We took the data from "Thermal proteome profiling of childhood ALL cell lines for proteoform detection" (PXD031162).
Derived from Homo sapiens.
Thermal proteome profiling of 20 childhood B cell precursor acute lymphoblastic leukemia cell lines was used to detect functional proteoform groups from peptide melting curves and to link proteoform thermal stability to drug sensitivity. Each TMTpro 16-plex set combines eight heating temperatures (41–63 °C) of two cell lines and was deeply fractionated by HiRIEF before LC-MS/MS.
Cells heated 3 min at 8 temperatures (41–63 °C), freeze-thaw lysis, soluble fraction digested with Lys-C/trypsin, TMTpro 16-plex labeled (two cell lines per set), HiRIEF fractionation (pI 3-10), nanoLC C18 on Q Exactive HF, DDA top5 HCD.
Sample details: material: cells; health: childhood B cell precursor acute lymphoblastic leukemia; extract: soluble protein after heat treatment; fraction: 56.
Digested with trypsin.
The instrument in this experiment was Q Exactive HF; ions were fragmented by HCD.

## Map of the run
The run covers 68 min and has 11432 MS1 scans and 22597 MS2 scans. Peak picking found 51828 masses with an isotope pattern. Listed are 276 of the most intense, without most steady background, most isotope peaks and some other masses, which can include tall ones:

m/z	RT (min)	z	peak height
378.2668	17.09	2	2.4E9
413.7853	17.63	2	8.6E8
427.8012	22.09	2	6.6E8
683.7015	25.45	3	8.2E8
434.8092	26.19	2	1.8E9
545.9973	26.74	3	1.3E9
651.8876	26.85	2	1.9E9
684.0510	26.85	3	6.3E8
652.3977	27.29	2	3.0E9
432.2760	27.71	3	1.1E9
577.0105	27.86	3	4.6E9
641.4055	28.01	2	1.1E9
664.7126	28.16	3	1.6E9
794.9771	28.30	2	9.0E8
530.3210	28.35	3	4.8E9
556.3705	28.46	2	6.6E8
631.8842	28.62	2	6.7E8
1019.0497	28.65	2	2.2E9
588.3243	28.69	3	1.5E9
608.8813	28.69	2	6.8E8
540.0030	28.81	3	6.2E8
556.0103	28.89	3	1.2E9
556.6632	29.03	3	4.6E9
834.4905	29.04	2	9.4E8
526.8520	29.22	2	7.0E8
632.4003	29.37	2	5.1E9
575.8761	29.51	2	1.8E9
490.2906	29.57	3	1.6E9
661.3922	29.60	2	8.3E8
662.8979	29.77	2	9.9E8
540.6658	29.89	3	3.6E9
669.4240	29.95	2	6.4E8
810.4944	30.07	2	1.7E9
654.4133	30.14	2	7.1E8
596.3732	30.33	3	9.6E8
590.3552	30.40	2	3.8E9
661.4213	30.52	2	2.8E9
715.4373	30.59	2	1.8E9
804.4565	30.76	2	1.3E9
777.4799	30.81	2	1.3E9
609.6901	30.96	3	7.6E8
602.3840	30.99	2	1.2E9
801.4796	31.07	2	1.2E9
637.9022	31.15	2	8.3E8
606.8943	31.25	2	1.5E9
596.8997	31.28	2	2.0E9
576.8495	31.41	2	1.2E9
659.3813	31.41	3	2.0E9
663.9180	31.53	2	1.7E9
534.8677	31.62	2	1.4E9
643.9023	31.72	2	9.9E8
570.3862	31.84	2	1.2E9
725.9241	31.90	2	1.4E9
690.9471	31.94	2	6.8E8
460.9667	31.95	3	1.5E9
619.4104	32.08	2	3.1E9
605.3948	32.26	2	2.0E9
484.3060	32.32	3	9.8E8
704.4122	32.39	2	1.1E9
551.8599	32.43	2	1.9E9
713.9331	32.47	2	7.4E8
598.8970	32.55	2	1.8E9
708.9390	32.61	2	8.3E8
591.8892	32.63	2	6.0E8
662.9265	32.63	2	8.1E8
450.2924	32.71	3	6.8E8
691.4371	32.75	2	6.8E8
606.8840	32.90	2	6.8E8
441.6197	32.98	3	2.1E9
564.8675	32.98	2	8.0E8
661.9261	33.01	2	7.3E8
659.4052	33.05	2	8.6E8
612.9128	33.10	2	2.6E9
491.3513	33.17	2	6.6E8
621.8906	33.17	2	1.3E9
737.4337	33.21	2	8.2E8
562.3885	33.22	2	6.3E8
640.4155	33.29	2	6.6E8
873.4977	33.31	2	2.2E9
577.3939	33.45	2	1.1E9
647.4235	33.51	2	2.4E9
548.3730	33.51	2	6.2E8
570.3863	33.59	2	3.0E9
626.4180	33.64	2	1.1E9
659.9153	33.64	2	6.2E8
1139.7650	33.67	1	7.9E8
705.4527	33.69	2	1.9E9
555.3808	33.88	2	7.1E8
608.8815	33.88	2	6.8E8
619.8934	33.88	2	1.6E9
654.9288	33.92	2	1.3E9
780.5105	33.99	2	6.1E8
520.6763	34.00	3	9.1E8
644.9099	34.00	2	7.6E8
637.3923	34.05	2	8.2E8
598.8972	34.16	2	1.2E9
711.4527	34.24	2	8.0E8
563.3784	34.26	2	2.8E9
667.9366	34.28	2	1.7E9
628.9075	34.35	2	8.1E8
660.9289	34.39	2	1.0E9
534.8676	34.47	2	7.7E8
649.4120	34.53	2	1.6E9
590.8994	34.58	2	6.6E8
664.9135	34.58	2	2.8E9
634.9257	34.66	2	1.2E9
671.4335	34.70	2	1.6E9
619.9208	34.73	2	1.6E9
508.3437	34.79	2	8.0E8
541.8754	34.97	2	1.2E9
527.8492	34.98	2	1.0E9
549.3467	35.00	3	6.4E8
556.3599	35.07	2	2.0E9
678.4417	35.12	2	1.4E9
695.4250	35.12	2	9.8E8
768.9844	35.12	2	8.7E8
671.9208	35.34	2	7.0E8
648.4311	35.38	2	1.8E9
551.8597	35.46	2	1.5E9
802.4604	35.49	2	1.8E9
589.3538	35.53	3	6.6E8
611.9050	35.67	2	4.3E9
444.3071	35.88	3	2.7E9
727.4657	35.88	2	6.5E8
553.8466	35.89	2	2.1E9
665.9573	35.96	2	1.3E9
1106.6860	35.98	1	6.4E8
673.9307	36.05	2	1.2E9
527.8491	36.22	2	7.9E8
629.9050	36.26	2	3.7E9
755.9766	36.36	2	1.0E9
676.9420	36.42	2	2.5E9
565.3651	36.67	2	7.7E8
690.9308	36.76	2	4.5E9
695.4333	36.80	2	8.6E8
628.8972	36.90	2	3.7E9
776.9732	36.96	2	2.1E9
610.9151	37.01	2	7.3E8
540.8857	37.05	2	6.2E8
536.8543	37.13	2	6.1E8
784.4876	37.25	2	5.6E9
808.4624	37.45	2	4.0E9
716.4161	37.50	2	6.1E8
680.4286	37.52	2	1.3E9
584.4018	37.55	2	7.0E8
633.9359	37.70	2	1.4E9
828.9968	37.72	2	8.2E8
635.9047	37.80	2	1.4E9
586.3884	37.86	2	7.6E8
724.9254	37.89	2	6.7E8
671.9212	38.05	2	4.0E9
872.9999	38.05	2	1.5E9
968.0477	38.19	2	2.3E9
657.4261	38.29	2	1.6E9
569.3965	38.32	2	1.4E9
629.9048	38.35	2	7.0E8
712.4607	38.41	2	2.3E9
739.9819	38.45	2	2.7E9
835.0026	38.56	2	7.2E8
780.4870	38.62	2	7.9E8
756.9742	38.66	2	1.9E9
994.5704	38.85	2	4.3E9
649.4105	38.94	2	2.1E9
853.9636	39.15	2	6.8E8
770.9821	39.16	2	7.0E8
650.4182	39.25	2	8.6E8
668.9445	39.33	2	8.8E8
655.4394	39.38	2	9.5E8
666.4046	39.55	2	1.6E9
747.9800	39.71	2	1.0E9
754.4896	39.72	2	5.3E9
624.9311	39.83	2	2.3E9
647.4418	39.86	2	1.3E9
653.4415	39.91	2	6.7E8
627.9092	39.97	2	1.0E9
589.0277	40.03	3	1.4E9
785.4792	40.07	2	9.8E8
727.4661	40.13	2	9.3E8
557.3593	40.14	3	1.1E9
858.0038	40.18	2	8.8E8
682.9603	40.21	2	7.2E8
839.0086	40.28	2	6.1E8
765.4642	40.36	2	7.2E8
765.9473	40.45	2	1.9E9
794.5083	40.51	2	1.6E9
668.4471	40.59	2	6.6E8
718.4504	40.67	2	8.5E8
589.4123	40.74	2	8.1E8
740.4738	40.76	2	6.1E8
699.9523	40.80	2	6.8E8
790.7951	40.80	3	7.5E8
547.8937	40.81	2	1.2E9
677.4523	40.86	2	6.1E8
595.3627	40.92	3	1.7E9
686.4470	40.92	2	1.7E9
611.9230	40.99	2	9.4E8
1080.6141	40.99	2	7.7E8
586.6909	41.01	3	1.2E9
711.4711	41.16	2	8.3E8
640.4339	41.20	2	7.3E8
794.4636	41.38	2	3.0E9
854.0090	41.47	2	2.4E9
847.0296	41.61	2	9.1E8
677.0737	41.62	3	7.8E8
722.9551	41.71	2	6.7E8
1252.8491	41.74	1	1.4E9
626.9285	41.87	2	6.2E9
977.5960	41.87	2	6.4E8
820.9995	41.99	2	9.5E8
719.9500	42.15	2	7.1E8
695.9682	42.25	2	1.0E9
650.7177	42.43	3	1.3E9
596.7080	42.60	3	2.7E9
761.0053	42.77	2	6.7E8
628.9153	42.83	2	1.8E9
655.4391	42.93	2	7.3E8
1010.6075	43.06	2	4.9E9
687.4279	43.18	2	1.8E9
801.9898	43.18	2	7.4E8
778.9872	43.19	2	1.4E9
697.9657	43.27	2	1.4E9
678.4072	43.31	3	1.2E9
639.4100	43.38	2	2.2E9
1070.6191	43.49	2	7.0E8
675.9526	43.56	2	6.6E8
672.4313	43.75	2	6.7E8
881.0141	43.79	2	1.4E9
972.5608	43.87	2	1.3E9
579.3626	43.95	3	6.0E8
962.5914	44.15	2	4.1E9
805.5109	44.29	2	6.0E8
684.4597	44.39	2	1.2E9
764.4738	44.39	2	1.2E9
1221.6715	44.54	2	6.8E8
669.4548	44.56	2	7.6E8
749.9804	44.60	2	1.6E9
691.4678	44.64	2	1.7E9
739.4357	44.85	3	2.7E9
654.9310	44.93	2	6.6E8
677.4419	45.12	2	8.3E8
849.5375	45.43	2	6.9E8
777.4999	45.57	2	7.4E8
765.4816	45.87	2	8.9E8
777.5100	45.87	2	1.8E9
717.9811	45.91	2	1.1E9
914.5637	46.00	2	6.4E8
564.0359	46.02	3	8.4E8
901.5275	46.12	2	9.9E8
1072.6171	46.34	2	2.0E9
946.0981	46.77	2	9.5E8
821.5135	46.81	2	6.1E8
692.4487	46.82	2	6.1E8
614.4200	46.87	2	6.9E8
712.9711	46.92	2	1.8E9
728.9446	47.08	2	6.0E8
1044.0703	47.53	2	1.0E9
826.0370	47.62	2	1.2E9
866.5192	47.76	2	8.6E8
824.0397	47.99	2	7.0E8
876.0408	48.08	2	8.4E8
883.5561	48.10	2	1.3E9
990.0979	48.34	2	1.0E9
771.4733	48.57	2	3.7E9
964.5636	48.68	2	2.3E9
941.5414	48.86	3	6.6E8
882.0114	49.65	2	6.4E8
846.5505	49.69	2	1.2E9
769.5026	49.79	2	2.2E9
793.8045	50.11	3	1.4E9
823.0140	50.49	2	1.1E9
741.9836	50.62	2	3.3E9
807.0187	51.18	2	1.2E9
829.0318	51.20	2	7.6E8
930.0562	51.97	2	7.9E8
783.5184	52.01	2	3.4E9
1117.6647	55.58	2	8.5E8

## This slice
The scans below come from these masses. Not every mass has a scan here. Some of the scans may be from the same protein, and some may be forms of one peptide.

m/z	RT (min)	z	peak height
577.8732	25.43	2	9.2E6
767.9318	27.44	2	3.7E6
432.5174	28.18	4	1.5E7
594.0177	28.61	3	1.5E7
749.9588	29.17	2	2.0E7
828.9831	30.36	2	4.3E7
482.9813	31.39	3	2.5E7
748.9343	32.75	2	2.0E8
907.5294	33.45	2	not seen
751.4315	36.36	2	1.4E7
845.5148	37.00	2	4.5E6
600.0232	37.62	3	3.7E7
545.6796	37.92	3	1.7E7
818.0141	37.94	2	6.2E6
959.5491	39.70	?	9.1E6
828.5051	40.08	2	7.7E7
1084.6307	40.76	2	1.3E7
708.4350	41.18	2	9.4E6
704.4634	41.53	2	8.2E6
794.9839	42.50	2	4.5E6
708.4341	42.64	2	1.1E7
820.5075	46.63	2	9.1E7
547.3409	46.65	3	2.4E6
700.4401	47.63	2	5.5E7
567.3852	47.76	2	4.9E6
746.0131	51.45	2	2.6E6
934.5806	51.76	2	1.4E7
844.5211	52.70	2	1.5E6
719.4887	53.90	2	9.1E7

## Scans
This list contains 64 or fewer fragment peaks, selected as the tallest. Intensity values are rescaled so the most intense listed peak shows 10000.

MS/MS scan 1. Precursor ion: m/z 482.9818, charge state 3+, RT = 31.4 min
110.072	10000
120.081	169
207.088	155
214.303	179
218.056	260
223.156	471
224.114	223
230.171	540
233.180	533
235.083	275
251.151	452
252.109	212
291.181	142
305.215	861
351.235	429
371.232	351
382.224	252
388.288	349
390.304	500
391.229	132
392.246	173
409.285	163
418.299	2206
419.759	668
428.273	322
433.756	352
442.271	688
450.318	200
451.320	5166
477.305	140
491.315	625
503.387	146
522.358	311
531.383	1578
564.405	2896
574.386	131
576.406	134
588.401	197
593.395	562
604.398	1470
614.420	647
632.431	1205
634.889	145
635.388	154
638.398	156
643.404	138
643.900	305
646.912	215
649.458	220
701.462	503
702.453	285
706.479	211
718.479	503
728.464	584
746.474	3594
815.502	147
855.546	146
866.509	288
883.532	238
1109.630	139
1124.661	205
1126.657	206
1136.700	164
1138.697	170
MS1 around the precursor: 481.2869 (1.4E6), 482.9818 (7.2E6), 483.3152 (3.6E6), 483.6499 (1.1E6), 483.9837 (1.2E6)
Shortlist:
#1 (tmtpro)-LLTNHLK(tmtpro) - 0.99
Source protein: RNA-binding protein RO60 (RO60, P10155) (or a close relative)
Interpreted peaks: [(110.072, "immonium H"), (451.320, "y1"), (746.474, "b4"), (564.405, "y2"), (418.299, "b1"), (531.383, "b2"), (632.431, "b3"), (305.215, "tag ion"), (442.271, "b5(2+)"), (614.420, "b3-H2O"), (728.464, "b4-H2O"), (718.479, "a4"), (701.462, "y3"), (390.304, "a1"), (223.156, "int(HL-CO)"), (251.151, "int(HL)"), (351.235, "y3(2+)"), (433.756, "b5-NH3(2+)"), (866.509, "b5-NH3"), (883.532, "b5"), (224.114, "int(NH-CO)"), (252.109, "int(NH)"), (815.502, "y4"), (503.387, "a2"), (477.305, "p-NH3(3+)")]

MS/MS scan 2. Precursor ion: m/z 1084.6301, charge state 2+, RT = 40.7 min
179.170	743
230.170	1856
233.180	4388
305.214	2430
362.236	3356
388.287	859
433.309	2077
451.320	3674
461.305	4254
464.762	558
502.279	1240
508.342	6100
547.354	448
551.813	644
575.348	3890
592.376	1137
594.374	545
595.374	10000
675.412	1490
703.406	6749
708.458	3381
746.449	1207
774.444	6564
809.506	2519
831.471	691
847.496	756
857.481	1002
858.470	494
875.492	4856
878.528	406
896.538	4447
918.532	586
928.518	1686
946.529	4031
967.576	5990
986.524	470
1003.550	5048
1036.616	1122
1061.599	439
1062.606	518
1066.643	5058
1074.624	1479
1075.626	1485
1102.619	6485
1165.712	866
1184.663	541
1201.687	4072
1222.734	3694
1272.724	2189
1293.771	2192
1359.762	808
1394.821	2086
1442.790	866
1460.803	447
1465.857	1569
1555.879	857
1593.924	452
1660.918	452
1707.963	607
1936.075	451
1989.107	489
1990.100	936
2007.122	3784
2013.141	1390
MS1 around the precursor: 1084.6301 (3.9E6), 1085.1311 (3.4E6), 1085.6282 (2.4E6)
Shortlist:
#1 (tmtpro)-GVNQATAGVVASTISGK(tmtpro) - 0.99
Source protein: Huntingtin-interacting protein 1 (HIP1, O00291)
Interpreted peaks: [(595.374, "y3"), (703.406, "b4"), (774.444, "b5"), (1102.619, "b9"), (508.342, "y2"), (967.576, "y7"), (1066.643, "y8"), (1003.550, "b8"), (875.492, "b6"), (896.538, "y6"), (461.305, "b2"), (1201.687, "b10"), (946.529, "b7"), (575.348, "b3"), (1222.734, "y10"), (451.320, "y1"), (708.458, "y4"), (362.236, "b1"), (809.506, "y5"), (305.214, "tag ion"), (1293.771, "y11"), (1272.724, "b11"), (1394.821, "y12"), (433.309, "a2"), (928.518, "b7-H2O"), (1465.857, "y13"), (675.412, "a4"), (1075.626, "p-H2O(2+)"), (1074.624, "a9"), (746.449, "a5"), (857.481, "b6-H2O"), (1165.712, "y9"), (1442.790, "b13-H2O"), (1555.879, "b14-H2O"), (1359.762, "b12"), (847.496, "a6"), (1707.963, "y15"), (918.532, "a7"), (1184.663, "b10-NH3"), (858.470, "b6-NH3"), (986.524, "b8-NH3"), (1593.924, "y14"), (1660.918, "b15"), (547.354, "a3"), (1460.803, "b13"), (878.528, "y6-H2O")]

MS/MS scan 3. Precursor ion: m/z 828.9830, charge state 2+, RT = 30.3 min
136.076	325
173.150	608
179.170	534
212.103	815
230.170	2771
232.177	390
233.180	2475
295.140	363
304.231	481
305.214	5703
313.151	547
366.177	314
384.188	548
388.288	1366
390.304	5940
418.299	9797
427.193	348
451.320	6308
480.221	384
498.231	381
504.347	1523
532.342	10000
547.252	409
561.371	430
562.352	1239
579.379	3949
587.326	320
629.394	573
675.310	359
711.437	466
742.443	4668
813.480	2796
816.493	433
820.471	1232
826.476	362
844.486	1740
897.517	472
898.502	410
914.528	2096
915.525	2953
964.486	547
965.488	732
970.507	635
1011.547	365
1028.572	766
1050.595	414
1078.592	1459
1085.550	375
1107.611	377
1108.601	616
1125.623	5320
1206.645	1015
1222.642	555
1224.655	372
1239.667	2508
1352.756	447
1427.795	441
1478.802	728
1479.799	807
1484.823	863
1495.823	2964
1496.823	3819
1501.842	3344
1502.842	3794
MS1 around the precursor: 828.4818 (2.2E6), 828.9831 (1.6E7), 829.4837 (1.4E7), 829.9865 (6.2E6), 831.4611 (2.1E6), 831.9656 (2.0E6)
Shortlist:
#1 (tmtpro)-INPNTAYQK(tmtpro) - 0.99
Source protein: Serine/threonine-protein phosphatase 4 regulatory subunit 3A (PPP4R3A, Q6IN85) (or a close relative)
Interpreted peaks: [(532.342, "b2"), (418.299, "b1"), (451.320, "y1"), (390.304, "a1"), (305.214, "tag ion"), (1125.623, "y7"), (742.443, "y3"), (579.379, "y2"), (915.525, "b6"), (813.480, "y4"), (1239.667, "y8"), (914.528, "y5"), (844.486, "b5"), (504.347, "a2"), (1078.592, "b7"), (562.352, "y2-NH3"), (820.471, "p-NH3(2+)"), (1206.645, "b8"), (212.103, "int(NP)"), (1028.572, "y6"), (1108.601, "y7-NH3"), (629.394, "b3"), (1222.642, "y8-NH3"), (384.188, "int(PNTA)"), (313.151, "int(PNT)"), (897.517, "b6-H2O"), (816.493, "a5"), (561.371, "y2-H2O"), (1050.595, "a7"), (898.502, "b6-NH3"), (547.252, "int(PNTAY)"), (1107.611, "y7-H2O"), (1011.547, "y6-NH3"), (295.140, "int(PNT-H2O)"), (826.476, "b5-H2O"), (675.310, "int(PNTAYQ)"), (427.193, "int(NPNT)"), (136.076, "immonium Y")]

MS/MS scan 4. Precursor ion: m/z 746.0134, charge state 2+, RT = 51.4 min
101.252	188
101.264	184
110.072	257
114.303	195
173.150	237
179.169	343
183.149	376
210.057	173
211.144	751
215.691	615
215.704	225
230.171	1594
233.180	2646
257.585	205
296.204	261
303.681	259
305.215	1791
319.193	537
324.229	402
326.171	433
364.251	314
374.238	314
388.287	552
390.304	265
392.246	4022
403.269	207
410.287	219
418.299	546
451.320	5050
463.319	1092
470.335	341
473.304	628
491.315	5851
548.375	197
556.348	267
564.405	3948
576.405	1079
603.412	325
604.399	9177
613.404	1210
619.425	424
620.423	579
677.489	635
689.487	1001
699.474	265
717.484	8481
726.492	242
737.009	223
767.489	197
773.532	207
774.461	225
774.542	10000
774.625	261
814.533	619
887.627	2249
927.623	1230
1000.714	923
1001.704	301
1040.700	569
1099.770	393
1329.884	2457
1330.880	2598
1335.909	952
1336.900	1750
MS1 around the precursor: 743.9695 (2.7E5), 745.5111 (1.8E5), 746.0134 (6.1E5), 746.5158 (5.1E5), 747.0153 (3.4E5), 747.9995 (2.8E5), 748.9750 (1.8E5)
Shortlist:
#1 (tmtpro)-SVILPILK(tmtpro) - 0.99
Source protein: SEC14 domain and spectrin repeat-containing protein 1 (SESTD1, Q86VW0)
Interpreted peaks: [(774.542, "y4"), (604.399, "b3"), (717.484, "b4"), (491.315, "b2"), (451.320, "y1"), (392.246, "b1"), (564.405, "y2"), (887.627, "y5"), (305.215, "tag ion"), (927.623, "b6"), (463.319, "a2"), (576.405, "a3"), (689.487, "a4"), (1000.714, "y6"), (211.144, "int(LP)"), (677.489, "y3"), (473.304, "b2-H2O"), (814.533, "b5"), (1040.700, "b7"), (324.229, "int(ILP)"), (1099.770, "y7"), (183.149, "int(LP-CO)"), (364.251, "a1"), (699.474, "b4-H2O"), (737.009, "p-H2O(2+)")]

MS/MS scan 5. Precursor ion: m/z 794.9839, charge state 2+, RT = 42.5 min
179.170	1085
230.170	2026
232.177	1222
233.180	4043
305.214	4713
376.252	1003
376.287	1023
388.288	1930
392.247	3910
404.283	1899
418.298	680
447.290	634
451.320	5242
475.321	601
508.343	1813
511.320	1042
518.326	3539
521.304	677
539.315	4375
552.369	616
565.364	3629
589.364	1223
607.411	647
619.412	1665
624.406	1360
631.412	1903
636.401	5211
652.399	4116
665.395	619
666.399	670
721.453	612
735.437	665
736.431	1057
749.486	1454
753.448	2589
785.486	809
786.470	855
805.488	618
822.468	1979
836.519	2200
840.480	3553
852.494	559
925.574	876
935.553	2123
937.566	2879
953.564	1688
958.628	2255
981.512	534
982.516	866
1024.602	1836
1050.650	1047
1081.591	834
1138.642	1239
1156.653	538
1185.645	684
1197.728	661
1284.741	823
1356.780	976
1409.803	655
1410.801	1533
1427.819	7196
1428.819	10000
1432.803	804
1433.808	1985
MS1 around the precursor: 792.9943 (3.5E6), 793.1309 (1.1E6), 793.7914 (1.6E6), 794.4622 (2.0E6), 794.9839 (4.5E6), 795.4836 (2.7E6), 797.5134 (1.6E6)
Shortlist:
#1 (tmtpro)-SFITSIANK(tmtpro) - 0.99
Source protein: Dihydropyrimidine dehydrogenase [NADP(+)] (DPYD, Q12882)
Interpreted peaks: [(451.320, "y1"), (636.401, "y3"), (305.214, "tag ion"), (539.315, "b2"), (652.399, "b3"), (392.247, "b1"), (565.364, "y2"), (840.480, "b5"), (937.566, "y6"), (753.448, "b4"), (836.519, "y5"), (935.553, "b6-H2O"), (822.468, "b5-H2O"), (1024.602, "b7"), (953.564, "b6"), (749.486, "y4"), (624.406, "a3"), (1138.642, "b8"), (1050.650, "y7"), (511.320, "a2"), (925.574, "a6"), (786.470, "p-NH3(2+)"), (521.304, "b2-H2O"), (735.437, "b4-H2O"), (1197.728, "y8")]
Another precursor seems to contribute: (tmtpro)-VNFAMNVGK(tmtpro), charge 2, m/z 794.46; its peaks: y2 508.343, b2 518.326, y3 607.411, b3 665.395, y4 721.453, b4 736.431, y5 852.494, b6 981.512

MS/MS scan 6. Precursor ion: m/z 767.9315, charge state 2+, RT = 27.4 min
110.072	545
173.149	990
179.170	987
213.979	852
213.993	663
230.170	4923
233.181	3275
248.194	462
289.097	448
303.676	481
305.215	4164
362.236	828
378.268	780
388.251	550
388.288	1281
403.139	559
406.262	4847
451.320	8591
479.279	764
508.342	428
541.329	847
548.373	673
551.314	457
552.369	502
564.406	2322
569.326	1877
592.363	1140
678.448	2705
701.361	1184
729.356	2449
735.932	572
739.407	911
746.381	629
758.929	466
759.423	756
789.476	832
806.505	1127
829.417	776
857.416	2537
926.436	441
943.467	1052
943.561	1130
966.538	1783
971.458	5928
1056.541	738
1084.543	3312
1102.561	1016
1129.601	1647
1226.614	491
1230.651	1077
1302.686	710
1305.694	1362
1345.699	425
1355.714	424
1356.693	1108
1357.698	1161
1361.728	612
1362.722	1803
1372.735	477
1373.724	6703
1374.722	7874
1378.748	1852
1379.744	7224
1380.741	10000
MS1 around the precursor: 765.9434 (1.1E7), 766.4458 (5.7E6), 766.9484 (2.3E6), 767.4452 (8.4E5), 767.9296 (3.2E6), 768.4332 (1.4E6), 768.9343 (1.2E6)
Shortlist:
#1 (tmtpro)-TYC(cam)QNIK(tmtpro) - 0.99
Source protein: Eukaryotic translation initiation factor 3 subunit H (EIF3H, O15372)
Interpreted peaks: [(451.320, "y1"), (971.458, "b5"), (406.262, "b1"), (305.215, "tag ion"), (1084.543, "b6"), (678.448, "y3"), (857.416, "b4"), (729.356, "b3"), (564.406, "y2"), (569.326, "b2"), (966.538, "y5"), (1129.601, "y6"), (701.361, "a3"), (806.505, "y4"), (943.467, "a5"), (541.329, "a2"), (789.476, "y4-NH3"), (378.268, "a1"), (829.417, "a4"), (759.423, "p-NH3(2+)"), (1056.541, "a6"), (403.139, "int(C(cam)QN)"), (758.929, "p-H2O(2+)"), (551.314, "b2-H2O")]

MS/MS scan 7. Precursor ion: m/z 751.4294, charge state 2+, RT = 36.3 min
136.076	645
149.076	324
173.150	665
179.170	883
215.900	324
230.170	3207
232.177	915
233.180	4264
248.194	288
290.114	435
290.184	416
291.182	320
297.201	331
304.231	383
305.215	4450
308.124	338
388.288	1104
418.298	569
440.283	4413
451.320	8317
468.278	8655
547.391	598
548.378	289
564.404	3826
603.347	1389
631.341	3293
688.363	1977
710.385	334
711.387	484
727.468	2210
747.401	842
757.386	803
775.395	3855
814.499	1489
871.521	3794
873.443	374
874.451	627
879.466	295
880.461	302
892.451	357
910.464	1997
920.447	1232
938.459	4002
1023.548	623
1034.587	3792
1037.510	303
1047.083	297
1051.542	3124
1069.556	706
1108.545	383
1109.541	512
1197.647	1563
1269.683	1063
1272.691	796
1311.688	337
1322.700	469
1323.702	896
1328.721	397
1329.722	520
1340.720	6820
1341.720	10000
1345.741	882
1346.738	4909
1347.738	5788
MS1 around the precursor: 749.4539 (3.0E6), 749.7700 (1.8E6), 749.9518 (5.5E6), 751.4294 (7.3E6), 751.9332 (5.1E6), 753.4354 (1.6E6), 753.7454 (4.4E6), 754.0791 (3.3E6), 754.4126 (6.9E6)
Shortlist:
#1 (tmtpro)-YYGSYLK(tmtpro) - 0.99
Source protein: Serine/threonine-protein kinase 24 (STK24, Q9Y6E0) (or a close relative)
Interpreted peaks: [(468.278, "b1"), (451.320, "y1"), (305.215, "tag ion"), (440.283, "a1"), (938.459, "b5"), (775.395, "b4"), (564.404, "y2"), (871.521, "y5"), (1034.587, "y6"), (631.341, "b2"), (1051.542, "b6"), (727.468, "y3"), (910.464, "a5"), (688.363, "b3"), (814.499, "y4"), (603.347, "a2"), (920.447, "b5-H2O"), (747.401, "a4"), (757.386, "b4-H2O"), (136.076, "immonium Y"), (1023.548, "a6"), (290.114, "int(YGS-H2O)"), (308.124, "int(YGS)")]

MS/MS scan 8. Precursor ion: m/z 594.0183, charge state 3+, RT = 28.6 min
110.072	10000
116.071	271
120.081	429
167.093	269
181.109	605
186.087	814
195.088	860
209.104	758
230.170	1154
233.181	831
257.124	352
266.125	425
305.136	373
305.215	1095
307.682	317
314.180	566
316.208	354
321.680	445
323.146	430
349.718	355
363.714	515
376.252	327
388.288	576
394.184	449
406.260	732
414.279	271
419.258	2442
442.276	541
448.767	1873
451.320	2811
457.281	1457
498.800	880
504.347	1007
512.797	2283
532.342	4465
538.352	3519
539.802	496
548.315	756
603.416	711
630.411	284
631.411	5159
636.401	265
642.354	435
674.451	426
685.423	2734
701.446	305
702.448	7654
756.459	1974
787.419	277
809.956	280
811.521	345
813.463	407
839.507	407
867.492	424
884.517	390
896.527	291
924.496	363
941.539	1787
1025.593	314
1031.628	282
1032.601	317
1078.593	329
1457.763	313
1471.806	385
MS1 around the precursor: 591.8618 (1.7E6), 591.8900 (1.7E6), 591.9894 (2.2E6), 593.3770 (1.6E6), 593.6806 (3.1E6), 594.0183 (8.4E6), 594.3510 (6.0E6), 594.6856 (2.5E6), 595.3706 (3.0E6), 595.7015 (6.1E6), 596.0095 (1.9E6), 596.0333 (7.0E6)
Shortlist:
#1 (tmtpro)-NLVAHGQAFSK(tmtpro) - 0.99
Source protein: Armadillo repeat-containing protein 6 (ARMC6, Q6NXE6)
Interpreted peaks: [(110.072, "immonium H"), (702.448, "b4"), (631.411, "b3"), (532.342, "b2"), (538.352, "y2"), (451.320, "y1"), (685.423, "y3"), (419.258, "b1"), (512.797, "b7(2+)"), (756.459, "y4"), (448.767, "b6(2+)"), (941.539, "y6"), (305.215, "tag ion"), (504.347, "a2"), (195.088, "int(HG)"), (186.087, "int(GQ)"), (209.104, "int(AH)"), (548.315, "b8(2+)"), (603.416, "a3"), (181.109, "int(AH-CO)"), (539.802, "y7(2+)"), (394.184, "int(AHGQ)"), (323.146, "int(HGQ)"), (120.081, "immonium F"), (674.451, "a4"), (266.125, "int(AHG)"), (867.492, "y5-NH3"), (839.507, "b5"), (884.517, "y5"), (257.124, "int(GQA)"), (1078.593, "y7"), (896.527, "b6"), (167.093, "int(HG-CO)")]

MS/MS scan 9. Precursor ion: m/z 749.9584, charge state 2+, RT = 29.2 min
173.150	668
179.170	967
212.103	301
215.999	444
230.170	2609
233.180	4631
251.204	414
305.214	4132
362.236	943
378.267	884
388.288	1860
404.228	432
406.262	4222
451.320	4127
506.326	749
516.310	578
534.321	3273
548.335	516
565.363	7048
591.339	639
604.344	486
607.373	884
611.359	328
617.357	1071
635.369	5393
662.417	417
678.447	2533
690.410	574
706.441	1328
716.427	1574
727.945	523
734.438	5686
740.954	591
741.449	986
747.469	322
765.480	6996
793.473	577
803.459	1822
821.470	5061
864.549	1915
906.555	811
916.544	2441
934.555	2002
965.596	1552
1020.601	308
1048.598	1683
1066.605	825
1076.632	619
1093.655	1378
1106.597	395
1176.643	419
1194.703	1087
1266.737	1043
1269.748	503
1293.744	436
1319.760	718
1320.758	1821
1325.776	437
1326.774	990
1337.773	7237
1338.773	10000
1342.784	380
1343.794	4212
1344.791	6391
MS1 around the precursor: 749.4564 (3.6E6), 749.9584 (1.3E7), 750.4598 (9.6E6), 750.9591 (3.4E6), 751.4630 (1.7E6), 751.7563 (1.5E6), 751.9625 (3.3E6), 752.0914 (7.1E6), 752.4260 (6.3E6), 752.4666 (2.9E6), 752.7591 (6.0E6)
Shortlist:
#1 (tmtpro)-TQTVSINK(tmtpro) - 0.99
Source protein: Huntingtin-interacting protein 1 (HIP1, O00291)
Interpreted peaks: [(565.363, "y2"), (765.480, "y4"), (734.438, "b4"), (635.369, "b3"), (821.470, "b5"), (406.262, "b1"), (305.214, "tag ion"), (451.320, "y1"), (534.321, "b2"), (678.447, "y3"), (916.544, "b6-H2O"), (934.555, "b6"), (864.549, "y5"), (803.459, "b5-H2O"), (1048.598, "b7"), (716.427, "b4-H2O"), (965.596, "y6"), (1093.655, "y7"), (706.441, "a4"), (617.357, "b3-H2O"), (741.449, "p-NH3(2+)"), (378.267, "a1"), (607.373, "a3"), (906.555, "a6"), (506.326, "a2"), (1076.632, "y7-NH3"), (740.954, "p-H2O(2+)"), (516.310, "b2-H2O"), (793.473, "a5"), (548.335, "y2-NH3"), (747.469, "y4-H2O"), (1020.601, "a7")]

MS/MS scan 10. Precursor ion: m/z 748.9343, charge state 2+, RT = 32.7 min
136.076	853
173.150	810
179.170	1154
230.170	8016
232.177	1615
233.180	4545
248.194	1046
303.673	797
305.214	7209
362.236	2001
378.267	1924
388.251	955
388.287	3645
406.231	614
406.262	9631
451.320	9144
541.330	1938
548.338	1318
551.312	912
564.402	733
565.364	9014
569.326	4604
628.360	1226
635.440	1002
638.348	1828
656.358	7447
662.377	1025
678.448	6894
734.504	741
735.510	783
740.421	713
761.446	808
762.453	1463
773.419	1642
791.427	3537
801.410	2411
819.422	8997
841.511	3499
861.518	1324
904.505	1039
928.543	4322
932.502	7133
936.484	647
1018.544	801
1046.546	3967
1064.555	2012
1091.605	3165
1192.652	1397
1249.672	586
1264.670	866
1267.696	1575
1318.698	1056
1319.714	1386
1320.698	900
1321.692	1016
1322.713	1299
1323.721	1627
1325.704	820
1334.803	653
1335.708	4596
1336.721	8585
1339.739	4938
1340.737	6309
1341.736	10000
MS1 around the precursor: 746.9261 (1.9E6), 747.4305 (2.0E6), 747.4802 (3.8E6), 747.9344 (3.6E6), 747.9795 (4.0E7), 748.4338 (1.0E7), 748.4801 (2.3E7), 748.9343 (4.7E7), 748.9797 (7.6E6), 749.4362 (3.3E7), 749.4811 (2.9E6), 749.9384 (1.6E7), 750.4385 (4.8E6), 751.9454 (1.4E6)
Shortlist:
#1 (tmtpro)-TYSYLNK(tmtpro) - 0.99
Source protein: NPC intracellular cholesterol transporter 2 (NPC2, P61916)
Interpreted peaks: [(406.262, "b1"), (451.320, "y1"), (565.364, "y2"), (819.422, "b4"), (656.358, "b3"), (305.214, "tag ion"), (932.502, "b5"), (678.448, "y3"), (569.326, "b2"), (928.543, "y5"), (1046.546, "b6"), (791.427, "a4"), (841.511, "y4"), (1091.605, "y6"), (801.410, "b4-H2O"), (541.330, "a2"), (378.267, "a1"), (638.348, "b3-H2O"), (548.338, "y2-NH3"), (628.360, "a3"), (904.505, "a5"), (551.312, "b2-H2O"), (136.076, "immonium Y"), (740.421, "p-NH3(2+)")]

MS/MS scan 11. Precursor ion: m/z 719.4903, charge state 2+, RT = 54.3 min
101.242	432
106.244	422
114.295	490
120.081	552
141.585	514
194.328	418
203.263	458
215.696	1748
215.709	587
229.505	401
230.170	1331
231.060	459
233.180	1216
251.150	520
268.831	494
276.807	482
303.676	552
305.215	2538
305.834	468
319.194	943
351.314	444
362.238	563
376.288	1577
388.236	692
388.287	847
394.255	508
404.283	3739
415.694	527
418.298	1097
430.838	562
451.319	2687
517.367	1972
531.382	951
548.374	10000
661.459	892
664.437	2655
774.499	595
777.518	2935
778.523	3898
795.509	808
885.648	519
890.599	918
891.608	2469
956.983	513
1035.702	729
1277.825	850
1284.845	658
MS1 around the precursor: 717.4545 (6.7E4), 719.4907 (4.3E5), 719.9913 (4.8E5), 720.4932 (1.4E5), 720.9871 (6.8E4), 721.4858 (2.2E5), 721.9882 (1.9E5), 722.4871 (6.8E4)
Shortlist:
#1 (tmtpro)-VLFLIPK(tmtpro) - 0.98
Source protein: Serine/threonine-protein kinase 24 (STK24, Q9Y6E0) (or a close relative)
Interpreted peaks: [(548.374, "y2"), (404.283, "b1"), (777.518, "b4"), (451.319, "y1"), (664.437, "b3"), (305.215, "tag ion"), (517.367, "b2"), (376.288, "a1"), (890.599, "b5"), (661.459, "y3"), (120.081, "immonium F")]

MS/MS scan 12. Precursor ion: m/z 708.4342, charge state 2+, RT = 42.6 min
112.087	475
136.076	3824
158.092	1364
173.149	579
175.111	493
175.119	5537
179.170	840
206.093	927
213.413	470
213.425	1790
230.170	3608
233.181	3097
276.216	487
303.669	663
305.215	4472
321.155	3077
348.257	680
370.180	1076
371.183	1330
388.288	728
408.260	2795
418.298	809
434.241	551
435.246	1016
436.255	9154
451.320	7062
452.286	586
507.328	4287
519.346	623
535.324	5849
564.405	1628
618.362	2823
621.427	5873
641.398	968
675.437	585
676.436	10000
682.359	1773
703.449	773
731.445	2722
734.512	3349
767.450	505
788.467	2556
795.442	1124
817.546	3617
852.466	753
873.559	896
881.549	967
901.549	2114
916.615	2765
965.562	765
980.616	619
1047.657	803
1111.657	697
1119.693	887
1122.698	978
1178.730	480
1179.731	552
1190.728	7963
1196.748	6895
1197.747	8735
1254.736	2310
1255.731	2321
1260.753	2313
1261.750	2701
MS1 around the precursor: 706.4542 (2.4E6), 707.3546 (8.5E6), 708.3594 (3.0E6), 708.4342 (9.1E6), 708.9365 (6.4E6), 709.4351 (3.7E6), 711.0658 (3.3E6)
Shortlist:
#1 (tmtpro)-MVM(ox)LGLK(tmtpro) - 0.99
Source protein: Valine--tRNA ligase (VARS1, P26640)
Interpreted peaks: [(676.436, "p-CH4SO(2+)"), (436.255, "b1"), (451.320, "y1"), (621.427, "y3"), (535.324, "b2"), (305.215, "tag ion"), (507.328, "a2"), (817.546, "y5-CH4SO"), (734.512, "y4"), (618.362, "b3-CH4SO"), (408.260, "a1"), (916.615, "y6-CH4SO"), (731.445, "b4-CH4SO"), (788.467, "b5-CH4SO"), (901.549, "b6-CH4SO"), (682.359, "b3"), (564.405, "y2"), (795.442, "b4"), (881.549, "y5"), (852.466, "b5"), (980.616, "y6"), (767.450, "a4")]

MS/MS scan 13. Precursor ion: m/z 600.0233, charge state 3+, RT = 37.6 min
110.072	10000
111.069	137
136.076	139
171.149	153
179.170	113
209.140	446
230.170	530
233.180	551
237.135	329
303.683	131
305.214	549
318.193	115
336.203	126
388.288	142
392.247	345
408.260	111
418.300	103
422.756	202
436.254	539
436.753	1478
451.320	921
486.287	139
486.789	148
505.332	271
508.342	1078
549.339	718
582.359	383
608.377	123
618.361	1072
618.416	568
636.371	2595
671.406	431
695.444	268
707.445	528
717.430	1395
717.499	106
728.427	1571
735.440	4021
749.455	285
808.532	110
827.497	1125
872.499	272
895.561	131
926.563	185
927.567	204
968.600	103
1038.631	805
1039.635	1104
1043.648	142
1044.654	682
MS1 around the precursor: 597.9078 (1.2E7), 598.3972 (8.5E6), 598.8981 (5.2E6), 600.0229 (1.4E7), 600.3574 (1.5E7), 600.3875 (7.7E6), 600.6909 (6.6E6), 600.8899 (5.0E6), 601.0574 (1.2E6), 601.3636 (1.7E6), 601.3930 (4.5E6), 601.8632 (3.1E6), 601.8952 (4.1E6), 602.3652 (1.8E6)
Shortlist:
#1 (tmtpro)-MLSVHVVGYGK(tmtpro) - 0.99
Source protein: Nardilysin (NRDC, O43847)
Interpreted peaks: [(110.072, "immonium H"), (735.440, "b4"), (636.371, "b3"), (728.427, "y4"), (436.753, "b5(2+)"), (717.430, "b4-H2O"), (827.497, "y5"), (508.342, "y2"), (618.361, "b3-H2O"), (451.320, "y1"), (549.339, "b2"), (305.214, "tag ion"), (436.254, "b1"), (707.445, "a4"), (209.140, "int(VH-CO)"), (671.406, "y3"), (237.135, "int(VH)"), (872.499, "b5"), (927.567, "y6 isotope"), (926.563, "y6"), (486.789, "b6(2+) isotope"), (136.076, "immonium Y"), (486.287, "b6(2+)"), (336.203, "y3(2+)"), (608.377, "a3"), (408.260, "a1")]

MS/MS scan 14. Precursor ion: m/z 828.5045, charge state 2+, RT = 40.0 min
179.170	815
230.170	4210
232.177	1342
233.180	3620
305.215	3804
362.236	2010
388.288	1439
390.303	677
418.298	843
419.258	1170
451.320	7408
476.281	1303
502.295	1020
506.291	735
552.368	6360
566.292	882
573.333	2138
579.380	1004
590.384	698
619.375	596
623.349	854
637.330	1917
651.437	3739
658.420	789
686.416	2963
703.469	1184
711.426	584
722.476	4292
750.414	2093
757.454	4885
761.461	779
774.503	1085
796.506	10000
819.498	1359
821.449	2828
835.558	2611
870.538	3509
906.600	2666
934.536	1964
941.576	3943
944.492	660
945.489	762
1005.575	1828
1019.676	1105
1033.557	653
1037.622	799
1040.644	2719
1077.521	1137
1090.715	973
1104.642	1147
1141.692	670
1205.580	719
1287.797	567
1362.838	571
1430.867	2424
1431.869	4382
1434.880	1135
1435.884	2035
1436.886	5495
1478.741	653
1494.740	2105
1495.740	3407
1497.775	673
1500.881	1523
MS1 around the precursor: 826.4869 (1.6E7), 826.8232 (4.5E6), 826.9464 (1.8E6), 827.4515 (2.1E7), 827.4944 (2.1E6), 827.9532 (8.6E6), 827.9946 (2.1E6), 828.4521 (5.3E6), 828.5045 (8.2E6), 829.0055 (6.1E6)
Shortlist:
#1 (tmtpro)-GGM(ox)ALALAVTK(tmtpro) - 0.99
Source protein: RNA-binding protein RO60 (RO60, P10155)
Interpreted peaks: [(796.506, "p-CH4SO(2+)"), (451.320, "y1"), (552.368, "y2"), (757.454, "b6-CH4SO"), (722.476, "y4"), (941.576, "b8-CH4SO"), (305.215, "tag ion"), (651.437, "y3"), (870.538, "b7-CH4SO"), (686.416, "b5-CH4SO"), (821.449, "b6"), (1040.644, "b9-CH4SO"), (906.600, "y6"), (835.558, "y5"), (573.333, "b4-CH4SO"), (750.414, "b5"), (362.236, "b1"), (934.536, "b7"), (637.330, "b4"), (1005.575, "b8"), (819.498, "p-H2O(2+)"), (419.258, "b2"), (1104.642, "b9"), (1019.676, "y7"), (502.295, "b3-CH4SO"), (1090.715, "y8"), (566.292, "b3"), (1141.692, "b10-CH4SO"), (619.375, "y9(2+)")]

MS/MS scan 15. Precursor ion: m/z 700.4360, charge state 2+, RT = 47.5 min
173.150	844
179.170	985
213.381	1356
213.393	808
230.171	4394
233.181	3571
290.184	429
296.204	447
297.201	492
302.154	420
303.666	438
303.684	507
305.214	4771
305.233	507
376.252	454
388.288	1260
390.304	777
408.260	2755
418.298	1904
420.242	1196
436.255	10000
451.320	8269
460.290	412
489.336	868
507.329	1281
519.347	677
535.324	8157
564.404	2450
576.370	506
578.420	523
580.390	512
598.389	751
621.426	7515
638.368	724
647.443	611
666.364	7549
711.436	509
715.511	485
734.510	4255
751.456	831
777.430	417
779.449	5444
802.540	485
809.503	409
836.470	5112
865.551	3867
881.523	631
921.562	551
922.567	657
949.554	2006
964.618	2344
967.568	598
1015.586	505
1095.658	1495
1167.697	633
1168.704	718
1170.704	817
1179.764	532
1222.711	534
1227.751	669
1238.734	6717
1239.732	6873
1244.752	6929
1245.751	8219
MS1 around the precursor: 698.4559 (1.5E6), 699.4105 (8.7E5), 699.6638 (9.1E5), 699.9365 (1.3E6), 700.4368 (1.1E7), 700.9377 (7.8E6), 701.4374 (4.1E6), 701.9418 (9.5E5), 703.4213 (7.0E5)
Compared with scan 12, this peptide measures about 16.00 Da lighter. Shared peaks include scan 12's b1, b2, y1, y2, y3 and y4. Shifted by that mass: scan 12's b3 to 666.364, b4 to 779.449, b5 to 836.470, y5 to 865.551, y6 to 964.618.
Shortlist:
#1 (tmtpro)-MVMLGLK(tmtpro) - 0.99
Source protein: Valine--tRNA ligase (VARS1, P26640)
Interpreted peaks: [(436.255, "b1"), (451.320, "y1"), (535.324, "b2"), (666.364, "b3"), (621.426, "y3"), (779.449, "b4"), (836.470, "b5"), (305.214, "tag ion"), (734.510, "y4"), (865.551, "y5"), (408.260, "a1"), (564.404, "y2"), (964.618, "y6"), (949.554, "b6"), (507.329, "a2"), (751.456, "a4"), (638.368, "a3"), (921.562, "a6"), (302.154, "int(MLG)")]

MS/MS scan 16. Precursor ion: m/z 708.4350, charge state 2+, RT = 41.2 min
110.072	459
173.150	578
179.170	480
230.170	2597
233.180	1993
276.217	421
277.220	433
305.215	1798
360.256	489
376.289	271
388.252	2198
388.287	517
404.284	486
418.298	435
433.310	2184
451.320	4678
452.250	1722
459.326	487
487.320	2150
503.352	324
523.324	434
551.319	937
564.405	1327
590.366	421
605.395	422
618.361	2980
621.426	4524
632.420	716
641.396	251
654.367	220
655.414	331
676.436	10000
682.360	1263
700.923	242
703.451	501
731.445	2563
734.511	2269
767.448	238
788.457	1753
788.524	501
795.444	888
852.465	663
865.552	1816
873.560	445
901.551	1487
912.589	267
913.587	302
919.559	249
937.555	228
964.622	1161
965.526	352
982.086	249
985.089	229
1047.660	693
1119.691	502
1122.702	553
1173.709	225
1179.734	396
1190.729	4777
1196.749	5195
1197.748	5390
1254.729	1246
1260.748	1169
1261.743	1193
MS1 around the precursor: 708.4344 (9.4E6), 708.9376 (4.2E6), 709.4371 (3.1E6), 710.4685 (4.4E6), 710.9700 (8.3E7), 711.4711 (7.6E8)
The same precursor as scan 12. A modification may sit on another residue here, which would move the fragments between the two sites. Recurring here: scan 12's b3, b4, b5, y1, y2, y3 and y4.
Shortlist:
#1 (tmtpro)-M(ox)VMLGLK(tmtpro) - 0.99
Source protein: Valine--tRNA ligase (VARS1, P26640)
Interpreted peaks: [(676.436, "p-CH4SO(2+)"), (451.320, "y1"), (621.426, "y3"), (618.361, "b3-CH4SO"), (731.445, "b4-CH4SO"), (734.511, "y4"), (433.310, "y1-H2O"), (487.320, "b2-CH4SO"), (865.552, "y5"), (305.215, "tag ion"), (452.250, "b1"), (901.551, "b6-CH4SO"), (564.405, "y2"), (682.360, "b3"), (964.622, "y6"), (551.319, "b2"), (795.444, "b4"), (852.465, "b5"), (523.324, "a2"), (767.448, "a4"), (654.367, "a3")]

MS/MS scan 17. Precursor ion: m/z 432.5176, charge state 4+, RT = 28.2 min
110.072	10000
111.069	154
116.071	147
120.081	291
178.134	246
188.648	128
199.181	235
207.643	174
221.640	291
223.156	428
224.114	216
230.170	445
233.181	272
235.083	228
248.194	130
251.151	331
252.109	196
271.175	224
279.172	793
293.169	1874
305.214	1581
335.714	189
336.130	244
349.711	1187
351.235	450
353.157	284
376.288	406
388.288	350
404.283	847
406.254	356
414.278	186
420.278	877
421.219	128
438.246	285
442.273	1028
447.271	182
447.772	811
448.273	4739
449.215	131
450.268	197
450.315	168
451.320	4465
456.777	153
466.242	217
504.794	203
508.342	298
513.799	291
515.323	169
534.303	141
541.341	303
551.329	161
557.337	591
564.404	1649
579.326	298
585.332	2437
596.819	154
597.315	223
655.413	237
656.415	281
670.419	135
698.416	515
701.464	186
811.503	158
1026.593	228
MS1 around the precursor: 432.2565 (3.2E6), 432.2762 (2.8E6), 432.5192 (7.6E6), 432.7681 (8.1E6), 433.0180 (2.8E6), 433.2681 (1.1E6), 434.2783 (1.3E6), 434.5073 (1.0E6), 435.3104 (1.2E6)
Against scan 1, the neutral mass is about 280.12 Da heavier. Shared peaks include that scan's y1, y2, y3 and y3(2+). Shifted by that mass: scan 1's b1 to 698.416 (b3 here), b2 to 811.503 (b4 here), b4 to 1026.593 (b6 here).
Shortlist:
#1 (tmtpro)-E(me)HLLTNHLK(tmtpro) - 0.90
Source protein: RNA-binding protein RO60 (RO60, P10155)
Interpreted peaks: [(110.072, "immonium H"), (448.273, "b1"), (451.320, "y1"), (585.332, "b2"), (293.169, "b2(2+)"), (564.404, "y2"), (305.214, "tag ion"), (349.711, "b3(2+)"), (420.278, "a1"), (447.772, "b5-H2O(2+)"), (557.337, "a2"), (698.416, "b3"), (351.235, "y3(2+)"), (223.156, "int(HL-CO)"), (406.254, "b4(2+)"), (251.151, "int(HL)"), (513.799, "b6(2+)"), (353.157, "int(TNH)"), (1026.593, "b6"), (466.242, "int(LTNH)"), (224.114, "int(NH-CO)"), (504.794, "b6-H2O(2+)"), (450.268, "y5-NH3(2+)"), (252.109, "int(NH)"), (701.464, "y3"), (515.323, "y6(2+)"), (811.503, "b4"), (456.777, "b5(2+)"), (670.419, "a3")]

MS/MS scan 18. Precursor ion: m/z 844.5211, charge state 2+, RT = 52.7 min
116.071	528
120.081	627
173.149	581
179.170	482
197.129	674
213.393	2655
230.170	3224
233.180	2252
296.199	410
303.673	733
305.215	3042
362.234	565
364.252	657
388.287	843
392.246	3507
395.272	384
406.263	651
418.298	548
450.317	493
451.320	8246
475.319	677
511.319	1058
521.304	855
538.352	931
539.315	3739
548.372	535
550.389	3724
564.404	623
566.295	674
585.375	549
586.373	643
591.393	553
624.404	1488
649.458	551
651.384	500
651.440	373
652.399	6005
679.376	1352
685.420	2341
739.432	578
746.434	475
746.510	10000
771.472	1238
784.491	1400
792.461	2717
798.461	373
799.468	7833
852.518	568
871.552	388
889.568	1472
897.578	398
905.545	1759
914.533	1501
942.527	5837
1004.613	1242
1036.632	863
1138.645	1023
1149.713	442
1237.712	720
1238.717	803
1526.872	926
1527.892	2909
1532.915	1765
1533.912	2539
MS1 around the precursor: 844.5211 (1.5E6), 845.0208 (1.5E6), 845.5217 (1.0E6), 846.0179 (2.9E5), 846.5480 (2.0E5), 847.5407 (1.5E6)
Shortlist:
#1 (tmtpro)-SFLFE(me)PVVK(tmtpro) - 0.90
Source protein: Serine/threonine-protein phosphatase 4 regulatory subunit 3A (PPP4R3A, Q6IN85)
Interpreted peaks: [(746.510, "y4"), (451.320, "y1"), (799.468, "b4"), (652.399, "b3"), (942.527, "b5"), (539.315, "b2"), (550.389, "y2"), (392.246, "b1"), (305.215, "tag ion"), (914.533, "a5"), (624.404, "a3"), (889.568, "y5"), (771.472, "a4"), (511.319, "a2"), (1138.645, "b7"), (1036.632, "y6"), (521.304, "b2-H2O"), (1238.717, "b8 isotope"), (1237.712, "b8"), (197.129, "int(PV)"), (364.252, "a1"), (120.081, "immonium F"), (649.458, "y3"), (1149.713, "y7"), (296.199, "int(PVV)"), (871.552, "y5-H2O")]

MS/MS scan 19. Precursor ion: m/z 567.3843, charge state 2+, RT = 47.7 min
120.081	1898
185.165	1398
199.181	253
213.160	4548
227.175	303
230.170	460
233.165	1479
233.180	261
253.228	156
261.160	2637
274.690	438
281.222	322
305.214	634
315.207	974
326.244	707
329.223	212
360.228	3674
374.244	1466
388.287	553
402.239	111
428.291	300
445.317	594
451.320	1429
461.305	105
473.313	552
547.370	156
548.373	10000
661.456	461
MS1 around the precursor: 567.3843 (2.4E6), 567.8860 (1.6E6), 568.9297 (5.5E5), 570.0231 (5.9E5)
Compared with scan 11, this peptide measures about 304.21 Da lighter. Recurring here: scan 11's y1, y2 and y3. Moved by the same mass: scan 11's b2 to 213.160, b3 to 360.228, b4 to 473.313.
Shortlist:
#1 VLFLIPK(tmtpro) - 0.98
Source protein: Serine/threonine-protein kinase 24 (STK24, Q9Y6E0) (or a close relative)
Interpreted peaks: [(548.373, "y2"), (213.160, "b2"), (360.228, "b3"), (261.160, "int(LF)"), (120.081, "immonium F"), (233.165, "int(LF-CO)"), (374.244, "int(LFL)"), (451.320, "y1"), (185.165, "a2"), (305.214, "tag ion"), (445.317, "a4"), (473.313, "b4"), (661.456, "y3"), (227.175, "int(LI)"), (199.181, "int(LI-CO)"), (461.305, "y5(2+)")]

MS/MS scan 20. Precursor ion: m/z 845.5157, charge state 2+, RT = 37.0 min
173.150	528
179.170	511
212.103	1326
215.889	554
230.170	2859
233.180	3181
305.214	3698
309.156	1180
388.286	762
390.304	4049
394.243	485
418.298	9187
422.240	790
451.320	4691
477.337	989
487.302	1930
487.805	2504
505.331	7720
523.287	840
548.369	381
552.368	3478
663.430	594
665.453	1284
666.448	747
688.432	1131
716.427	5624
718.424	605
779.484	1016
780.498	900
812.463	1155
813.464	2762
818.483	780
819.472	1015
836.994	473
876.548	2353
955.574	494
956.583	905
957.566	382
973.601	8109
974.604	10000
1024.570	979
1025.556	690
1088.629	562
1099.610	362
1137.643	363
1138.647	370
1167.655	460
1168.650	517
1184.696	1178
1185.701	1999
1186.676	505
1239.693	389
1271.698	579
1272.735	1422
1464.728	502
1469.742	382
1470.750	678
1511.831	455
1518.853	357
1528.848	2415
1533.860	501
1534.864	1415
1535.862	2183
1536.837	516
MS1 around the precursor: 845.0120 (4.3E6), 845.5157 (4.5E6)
Shortlist:
#1 (tmtpro)-LSPNPPNLTK(tmtpro) via the M+1 peak - 0.99
Source protein: SWI/SNF-related matrix-associated actin-dependent regulator of chromatin subfamily A member 4 (SMARCA4, P51532)
Interpreted peaks: [(974.604, "y6 isotope"), (418.298, "b1"), (973.601, "y6"), (505.331, "b2"), (716.427, "b4"), (451.320, "y1"), (390.304, "a1"), (305.214, "tag ion"), (552.368, "y2"), (487.805, "y6(2+) isotope"), (876.548, "y5"), (1185.701, "y8 isotope"), (487.302, "y6(2+)"), (212.103, "int(PN)"), (665.453, "y3"), (309.156, "int(PNP)"), (1184.696, "y8"), (688.432, "a4"), (477.337, "a2"), (1024.570, "b7"), (523.287, "int(PPNLT)"), (422.240, "int(PPNL)")]

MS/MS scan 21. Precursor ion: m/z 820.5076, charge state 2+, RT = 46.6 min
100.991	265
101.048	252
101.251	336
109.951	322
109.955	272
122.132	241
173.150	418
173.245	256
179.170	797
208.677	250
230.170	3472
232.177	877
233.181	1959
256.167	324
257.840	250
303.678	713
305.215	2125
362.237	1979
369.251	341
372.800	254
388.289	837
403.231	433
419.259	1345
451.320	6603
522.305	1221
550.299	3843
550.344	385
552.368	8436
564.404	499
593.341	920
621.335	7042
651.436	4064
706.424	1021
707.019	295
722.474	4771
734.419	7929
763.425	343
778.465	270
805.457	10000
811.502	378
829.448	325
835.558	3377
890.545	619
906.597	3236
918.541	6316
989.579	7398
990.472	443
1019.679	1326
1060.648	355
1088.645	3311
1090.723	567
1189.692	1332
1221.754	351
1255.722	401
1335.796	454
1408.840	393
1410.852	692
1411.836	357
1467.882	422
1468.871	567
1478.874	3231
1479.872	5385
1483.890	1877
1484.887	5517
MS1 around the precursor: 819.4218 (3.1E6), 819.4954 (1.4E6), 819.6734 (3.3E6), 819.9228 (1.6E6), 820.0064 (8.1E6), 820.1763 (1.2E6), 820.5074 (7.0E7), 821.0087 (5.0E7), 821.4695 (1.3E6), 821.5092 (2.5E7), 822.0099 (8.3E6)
Relative to scan 14, this peptide measures about 15.99 Da lighter. Shared peaks include that scan's y1, y2, y3, y4, y5, y6, y7 and y8. Shifted by that mass: scan 14's b3 to 550.299, b4 to 621.335, b5 to 734.419, b6 to 805.457, b7 to 918.541.
Shortlist:
#1 (tmtpro)-GGMALALAVTK(tmtpro) - 0.99
Source protein: RNA-binding protein RO60 (RO60, P10155)
Interpreted peaks: [(805.457, "b6"), (552.368, "y2"), (734.419, "b5"), (989.579, "b8"), (621.335, "b4"), (451.320, "y1"), (918.541, "b7"), (722.474, "y4"), (651.436, "y3"), (550.299, "b3"), (835.558, "y5"), (1088.645, "b9"), (906.597, "y6"), (305.215, "tag ion"), (362.237, "b1"), (419.259, "b2"), (1189.692, "b10"), (1019.679, "y7"), (522.305, "a3"), (706.424, "a5"), (593.341, "a4"), (890.545, "a7"), (1090.723, "y8"), (811.502, "p-H2O(2+)"), (1060.648, "a9"), (1221.754, "y9"), (369.251, "int(ALAL)"), (256.167, "int(ALA)")]

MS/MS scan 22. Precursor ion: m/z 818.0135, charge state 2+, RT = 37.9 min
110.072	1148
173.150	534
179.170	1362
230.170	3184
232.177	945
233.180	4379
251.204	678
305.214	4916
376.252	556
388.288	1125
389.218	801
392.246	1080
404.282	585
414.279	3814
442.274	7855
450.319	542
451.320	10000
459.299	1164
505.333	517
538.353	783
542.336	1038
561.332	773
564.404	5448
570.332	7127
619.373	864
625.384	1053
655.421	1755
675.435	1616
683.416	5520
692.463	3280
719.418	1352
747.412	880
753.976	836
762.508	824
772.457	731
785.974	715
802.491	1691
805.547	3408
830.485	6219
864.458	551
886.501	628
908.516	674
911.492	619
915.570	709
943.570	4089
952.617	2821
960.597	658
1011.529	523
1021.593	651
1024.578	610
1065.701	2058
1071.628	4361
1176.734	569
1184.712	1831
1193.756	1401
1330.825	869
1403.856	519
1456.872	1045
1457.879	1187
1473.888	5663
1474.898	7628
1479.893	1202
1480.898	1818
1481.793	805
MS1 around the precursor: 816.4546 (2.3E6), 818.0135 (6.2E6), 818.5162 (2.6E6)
Shortlist:
#1 (tmtpro)-HQLFLQLK(tmtpro) - 0.99
Source protein: G protein pathway suppressor 2 (GPS2, Q13227)
Interpreted peaks: [(451.320, "y1"), (442.274, "b1"), (570.332, "b2"), (830.485, "b4"), (683.416, "b3"), (564.404, "y2"), (305.214, "tag ion"), (1071.628, "b6"), (943.570, "b5"), (414.279, "a1"), (805.547, "y4"), (692.463, "y3"), (952.617, "y5"), (1065.701, "y6"), (1184.712, "b7"), (655.421, "a3"), (802.491, "a4"), (675.435, "y3-NH3"), (1193.756, "y7"), (110.072, "immonium H"), (542.336, "a2"), (389.218, "int(QLF)"), (915.570, "a5"), (1176.734, "y7-NH3")]

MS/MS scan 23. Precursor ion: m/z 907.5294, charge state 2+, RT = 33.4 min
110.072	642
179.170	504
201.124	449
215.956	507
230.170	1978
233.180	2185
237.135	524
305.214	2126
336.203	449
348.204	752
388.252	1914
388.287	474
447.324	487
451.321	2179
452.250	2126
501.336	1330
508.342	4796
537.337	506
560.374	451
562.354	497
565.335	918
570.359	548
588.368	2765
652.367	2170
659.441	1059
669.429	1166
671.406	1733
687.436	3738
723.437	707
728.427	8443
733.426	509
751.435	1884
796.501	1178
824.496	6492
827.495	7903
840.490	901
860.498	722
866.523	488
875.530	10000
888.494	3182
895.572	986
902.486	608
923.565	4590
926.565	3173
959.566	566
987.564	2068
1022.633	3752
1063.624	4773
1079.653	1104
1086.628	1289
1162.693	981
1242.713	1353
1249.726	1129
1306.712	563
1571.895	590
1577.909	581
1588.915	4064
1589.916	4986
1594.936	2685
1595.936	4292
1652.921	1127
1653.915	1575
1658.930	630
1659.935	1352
Against scan 13, the neutral mass is about 16.00 Da heavier. The peaks in common include that scan's y1, y2, y3, y4, y5 and y6. Moved by the same mass: scan 13's b1 to 452.250, b2 to 565.335, b3 to 652.367, b4 to 751.435, b5 to 888.494.
Shortlist:
#1 (tmtpro)-M(ox)LSVHVVGYGK(tmtpro) - 0.99
Source protein: Nardilysin (NRDC, O43847)
Interpreted peaks: [(875.530, "p-CH4SO(2+)"), (728.427, "y4"), (827.495, "y5"), (824.496, "b5-CH4SO"), (508.342, "y2"), (1063.624, "y7"), (923.565, "b6-CH4SO"), (1022.633, "b7-CH4SO"), (687.436, "b4-CH4SO"), (888.494, "b5"), (926.565, "y6"), (588.368, "b3-CH4SO"), (451.321, "y1"), (652.367, "b3"), (305.214, "tag ion"), (452.250, "b1"), (987.564, "b6"), (751.435, "b4"), (671.406, "y3"), (1242.713, "b9-CH4SO"), (501.336, "b2-CH4SO"), (1086.628, "b7"), (1249.726, "y9"), (1079.653, "b8-CH4SO"), (1162.693, "y8"), (565.335, "b2"), (860.498, "a5"), (723.437, "a4"), (110.072, "immonium H"), (959.566, "a6"), (1306.712, "b9"), (733.426, "b4-H2O"), (537.337, "a2"), (336.203, "int(VHV)")]

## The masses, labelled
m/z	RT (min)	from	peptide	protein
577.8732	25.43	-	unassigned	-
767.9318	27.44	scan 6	(tmtpro)-TYC(cam)QNIK(tmtpro)	EIF3H
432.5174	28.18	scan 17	(tmtpro)-E(me)HLLTNHLK(tmtpro)	RO60
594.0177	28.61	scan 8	(tmtpro)-NLVAHGQAFSK(tmtpro)	ARMC6
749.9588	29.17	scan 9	(tmtpro)-TQTVSINK(tmtpro)	HIP1
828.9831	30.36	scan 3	(tmtpro)-INPNTAYQK(tmtpro)	PPP4R3A (or a close relative)
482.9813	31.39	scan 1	(tmtpro)-LLTNHLK(tmtpro)	RO60 (or a close relative)
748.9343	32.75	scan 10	(tmtpro)-TYSYLNK(tmtpro)	NPC2
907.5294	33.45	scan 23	(tmtpro)-M(ox)LSVHVVGYGK(tmtpro)	NRDC
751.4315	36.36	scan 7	(tmtpro)-YYGSYLK(tmtpro)	STK24 (or a close relative)
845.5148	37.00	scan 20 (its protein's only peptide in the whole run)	(tmtpro)-LSPNPPNLTK(tmtpro) via the M+1 peak	SMARCA4 (rests on one peptide)
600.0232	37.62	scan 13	(tmtpro)-MLSVHVVGYGK(tmtpro)	NRDC
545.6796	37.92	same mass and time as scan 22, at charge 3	(tmtpro)-HQLFLQLK(tmtpro)	GPS2
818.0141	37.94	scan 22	(tmtpro)-HQLFLQLK(tmtpro)	GPS2
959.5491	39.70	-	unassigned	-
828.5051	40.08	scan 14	(tmtpro)-GGM(ox)ALALAVTK(tmtpro)	RO60
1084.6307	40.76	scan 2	(tmtpro)-GVNQATAGVVASTISGK(tmtpro)	HIP1
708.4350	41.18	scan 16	(tmtpro)-M(ox)VMLGLK(tmtpro)	VARS1
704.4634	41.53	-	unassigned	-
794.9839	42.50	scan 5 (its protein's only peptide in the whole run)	(tmtpro)-SFITSIANK(tmtpro)	DPYD (rests on one peptide)
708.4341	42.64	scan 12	(tmtpro)-MVM(ox)LGLK(tmtpro)	VARS1
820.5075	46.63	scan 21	(tmtpro)-GGMALALAVTK(tmtpro)	RO60
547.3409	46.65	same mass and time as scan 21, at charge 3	(tmtpro)-GGMALALAVTK(tmtpro)	RO60
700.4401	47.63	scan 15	(tmtpro)-MVMLGLK(tmtpro)	VARS1
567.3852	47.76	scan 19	VLFLIPK(tmtpro)	STK24 (or a close relative)
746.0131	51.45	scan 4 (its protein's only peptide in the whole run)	(tmtpro)-SVILPILK(tmtpro)	SESTD1 (rests on one peptide)
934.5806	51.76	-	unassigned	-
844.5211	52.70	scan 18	(tmtpro)-SFLFE(me)PVVK(tmtpro)	PPP4R3A
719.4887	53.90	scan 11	(tmtpro)-VLFLIPK(tmtpro)	STK24 (or a close relative)

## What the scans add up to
- Scans 1, 14, 17 and 21: 3 peptides of RNA-binding protein RO60 (RO60, P10155). These scans cover residues 160-170 and 256-264 of its 538 residues. 1 of the peptides could also come from a close relative.
- Scans 2 and 9: 2 peptides of Huntingtin-interacting protein 1 (HIP1, O00291). These scans cover residues 39-46 and 941-957 of its 1037 residues.
- Scans 3 and 18: 2 peptides of Serine/threonine-protein phosphatase 4 regulatory subunit 3A (PPP4R3A, Q6IN85). These scans cover residues 56-64 and 577-585 of its 833 residues. 1 of the peptides could also come from a close relative.
- Scans 7, 11 and 19: 2 peptides of Serine/threonine-protein kinase 24 (STK24, Q9Y6E0). These scans cover residues 97-103 and 239-245 of its 443 residues. Each could also come from a close relative.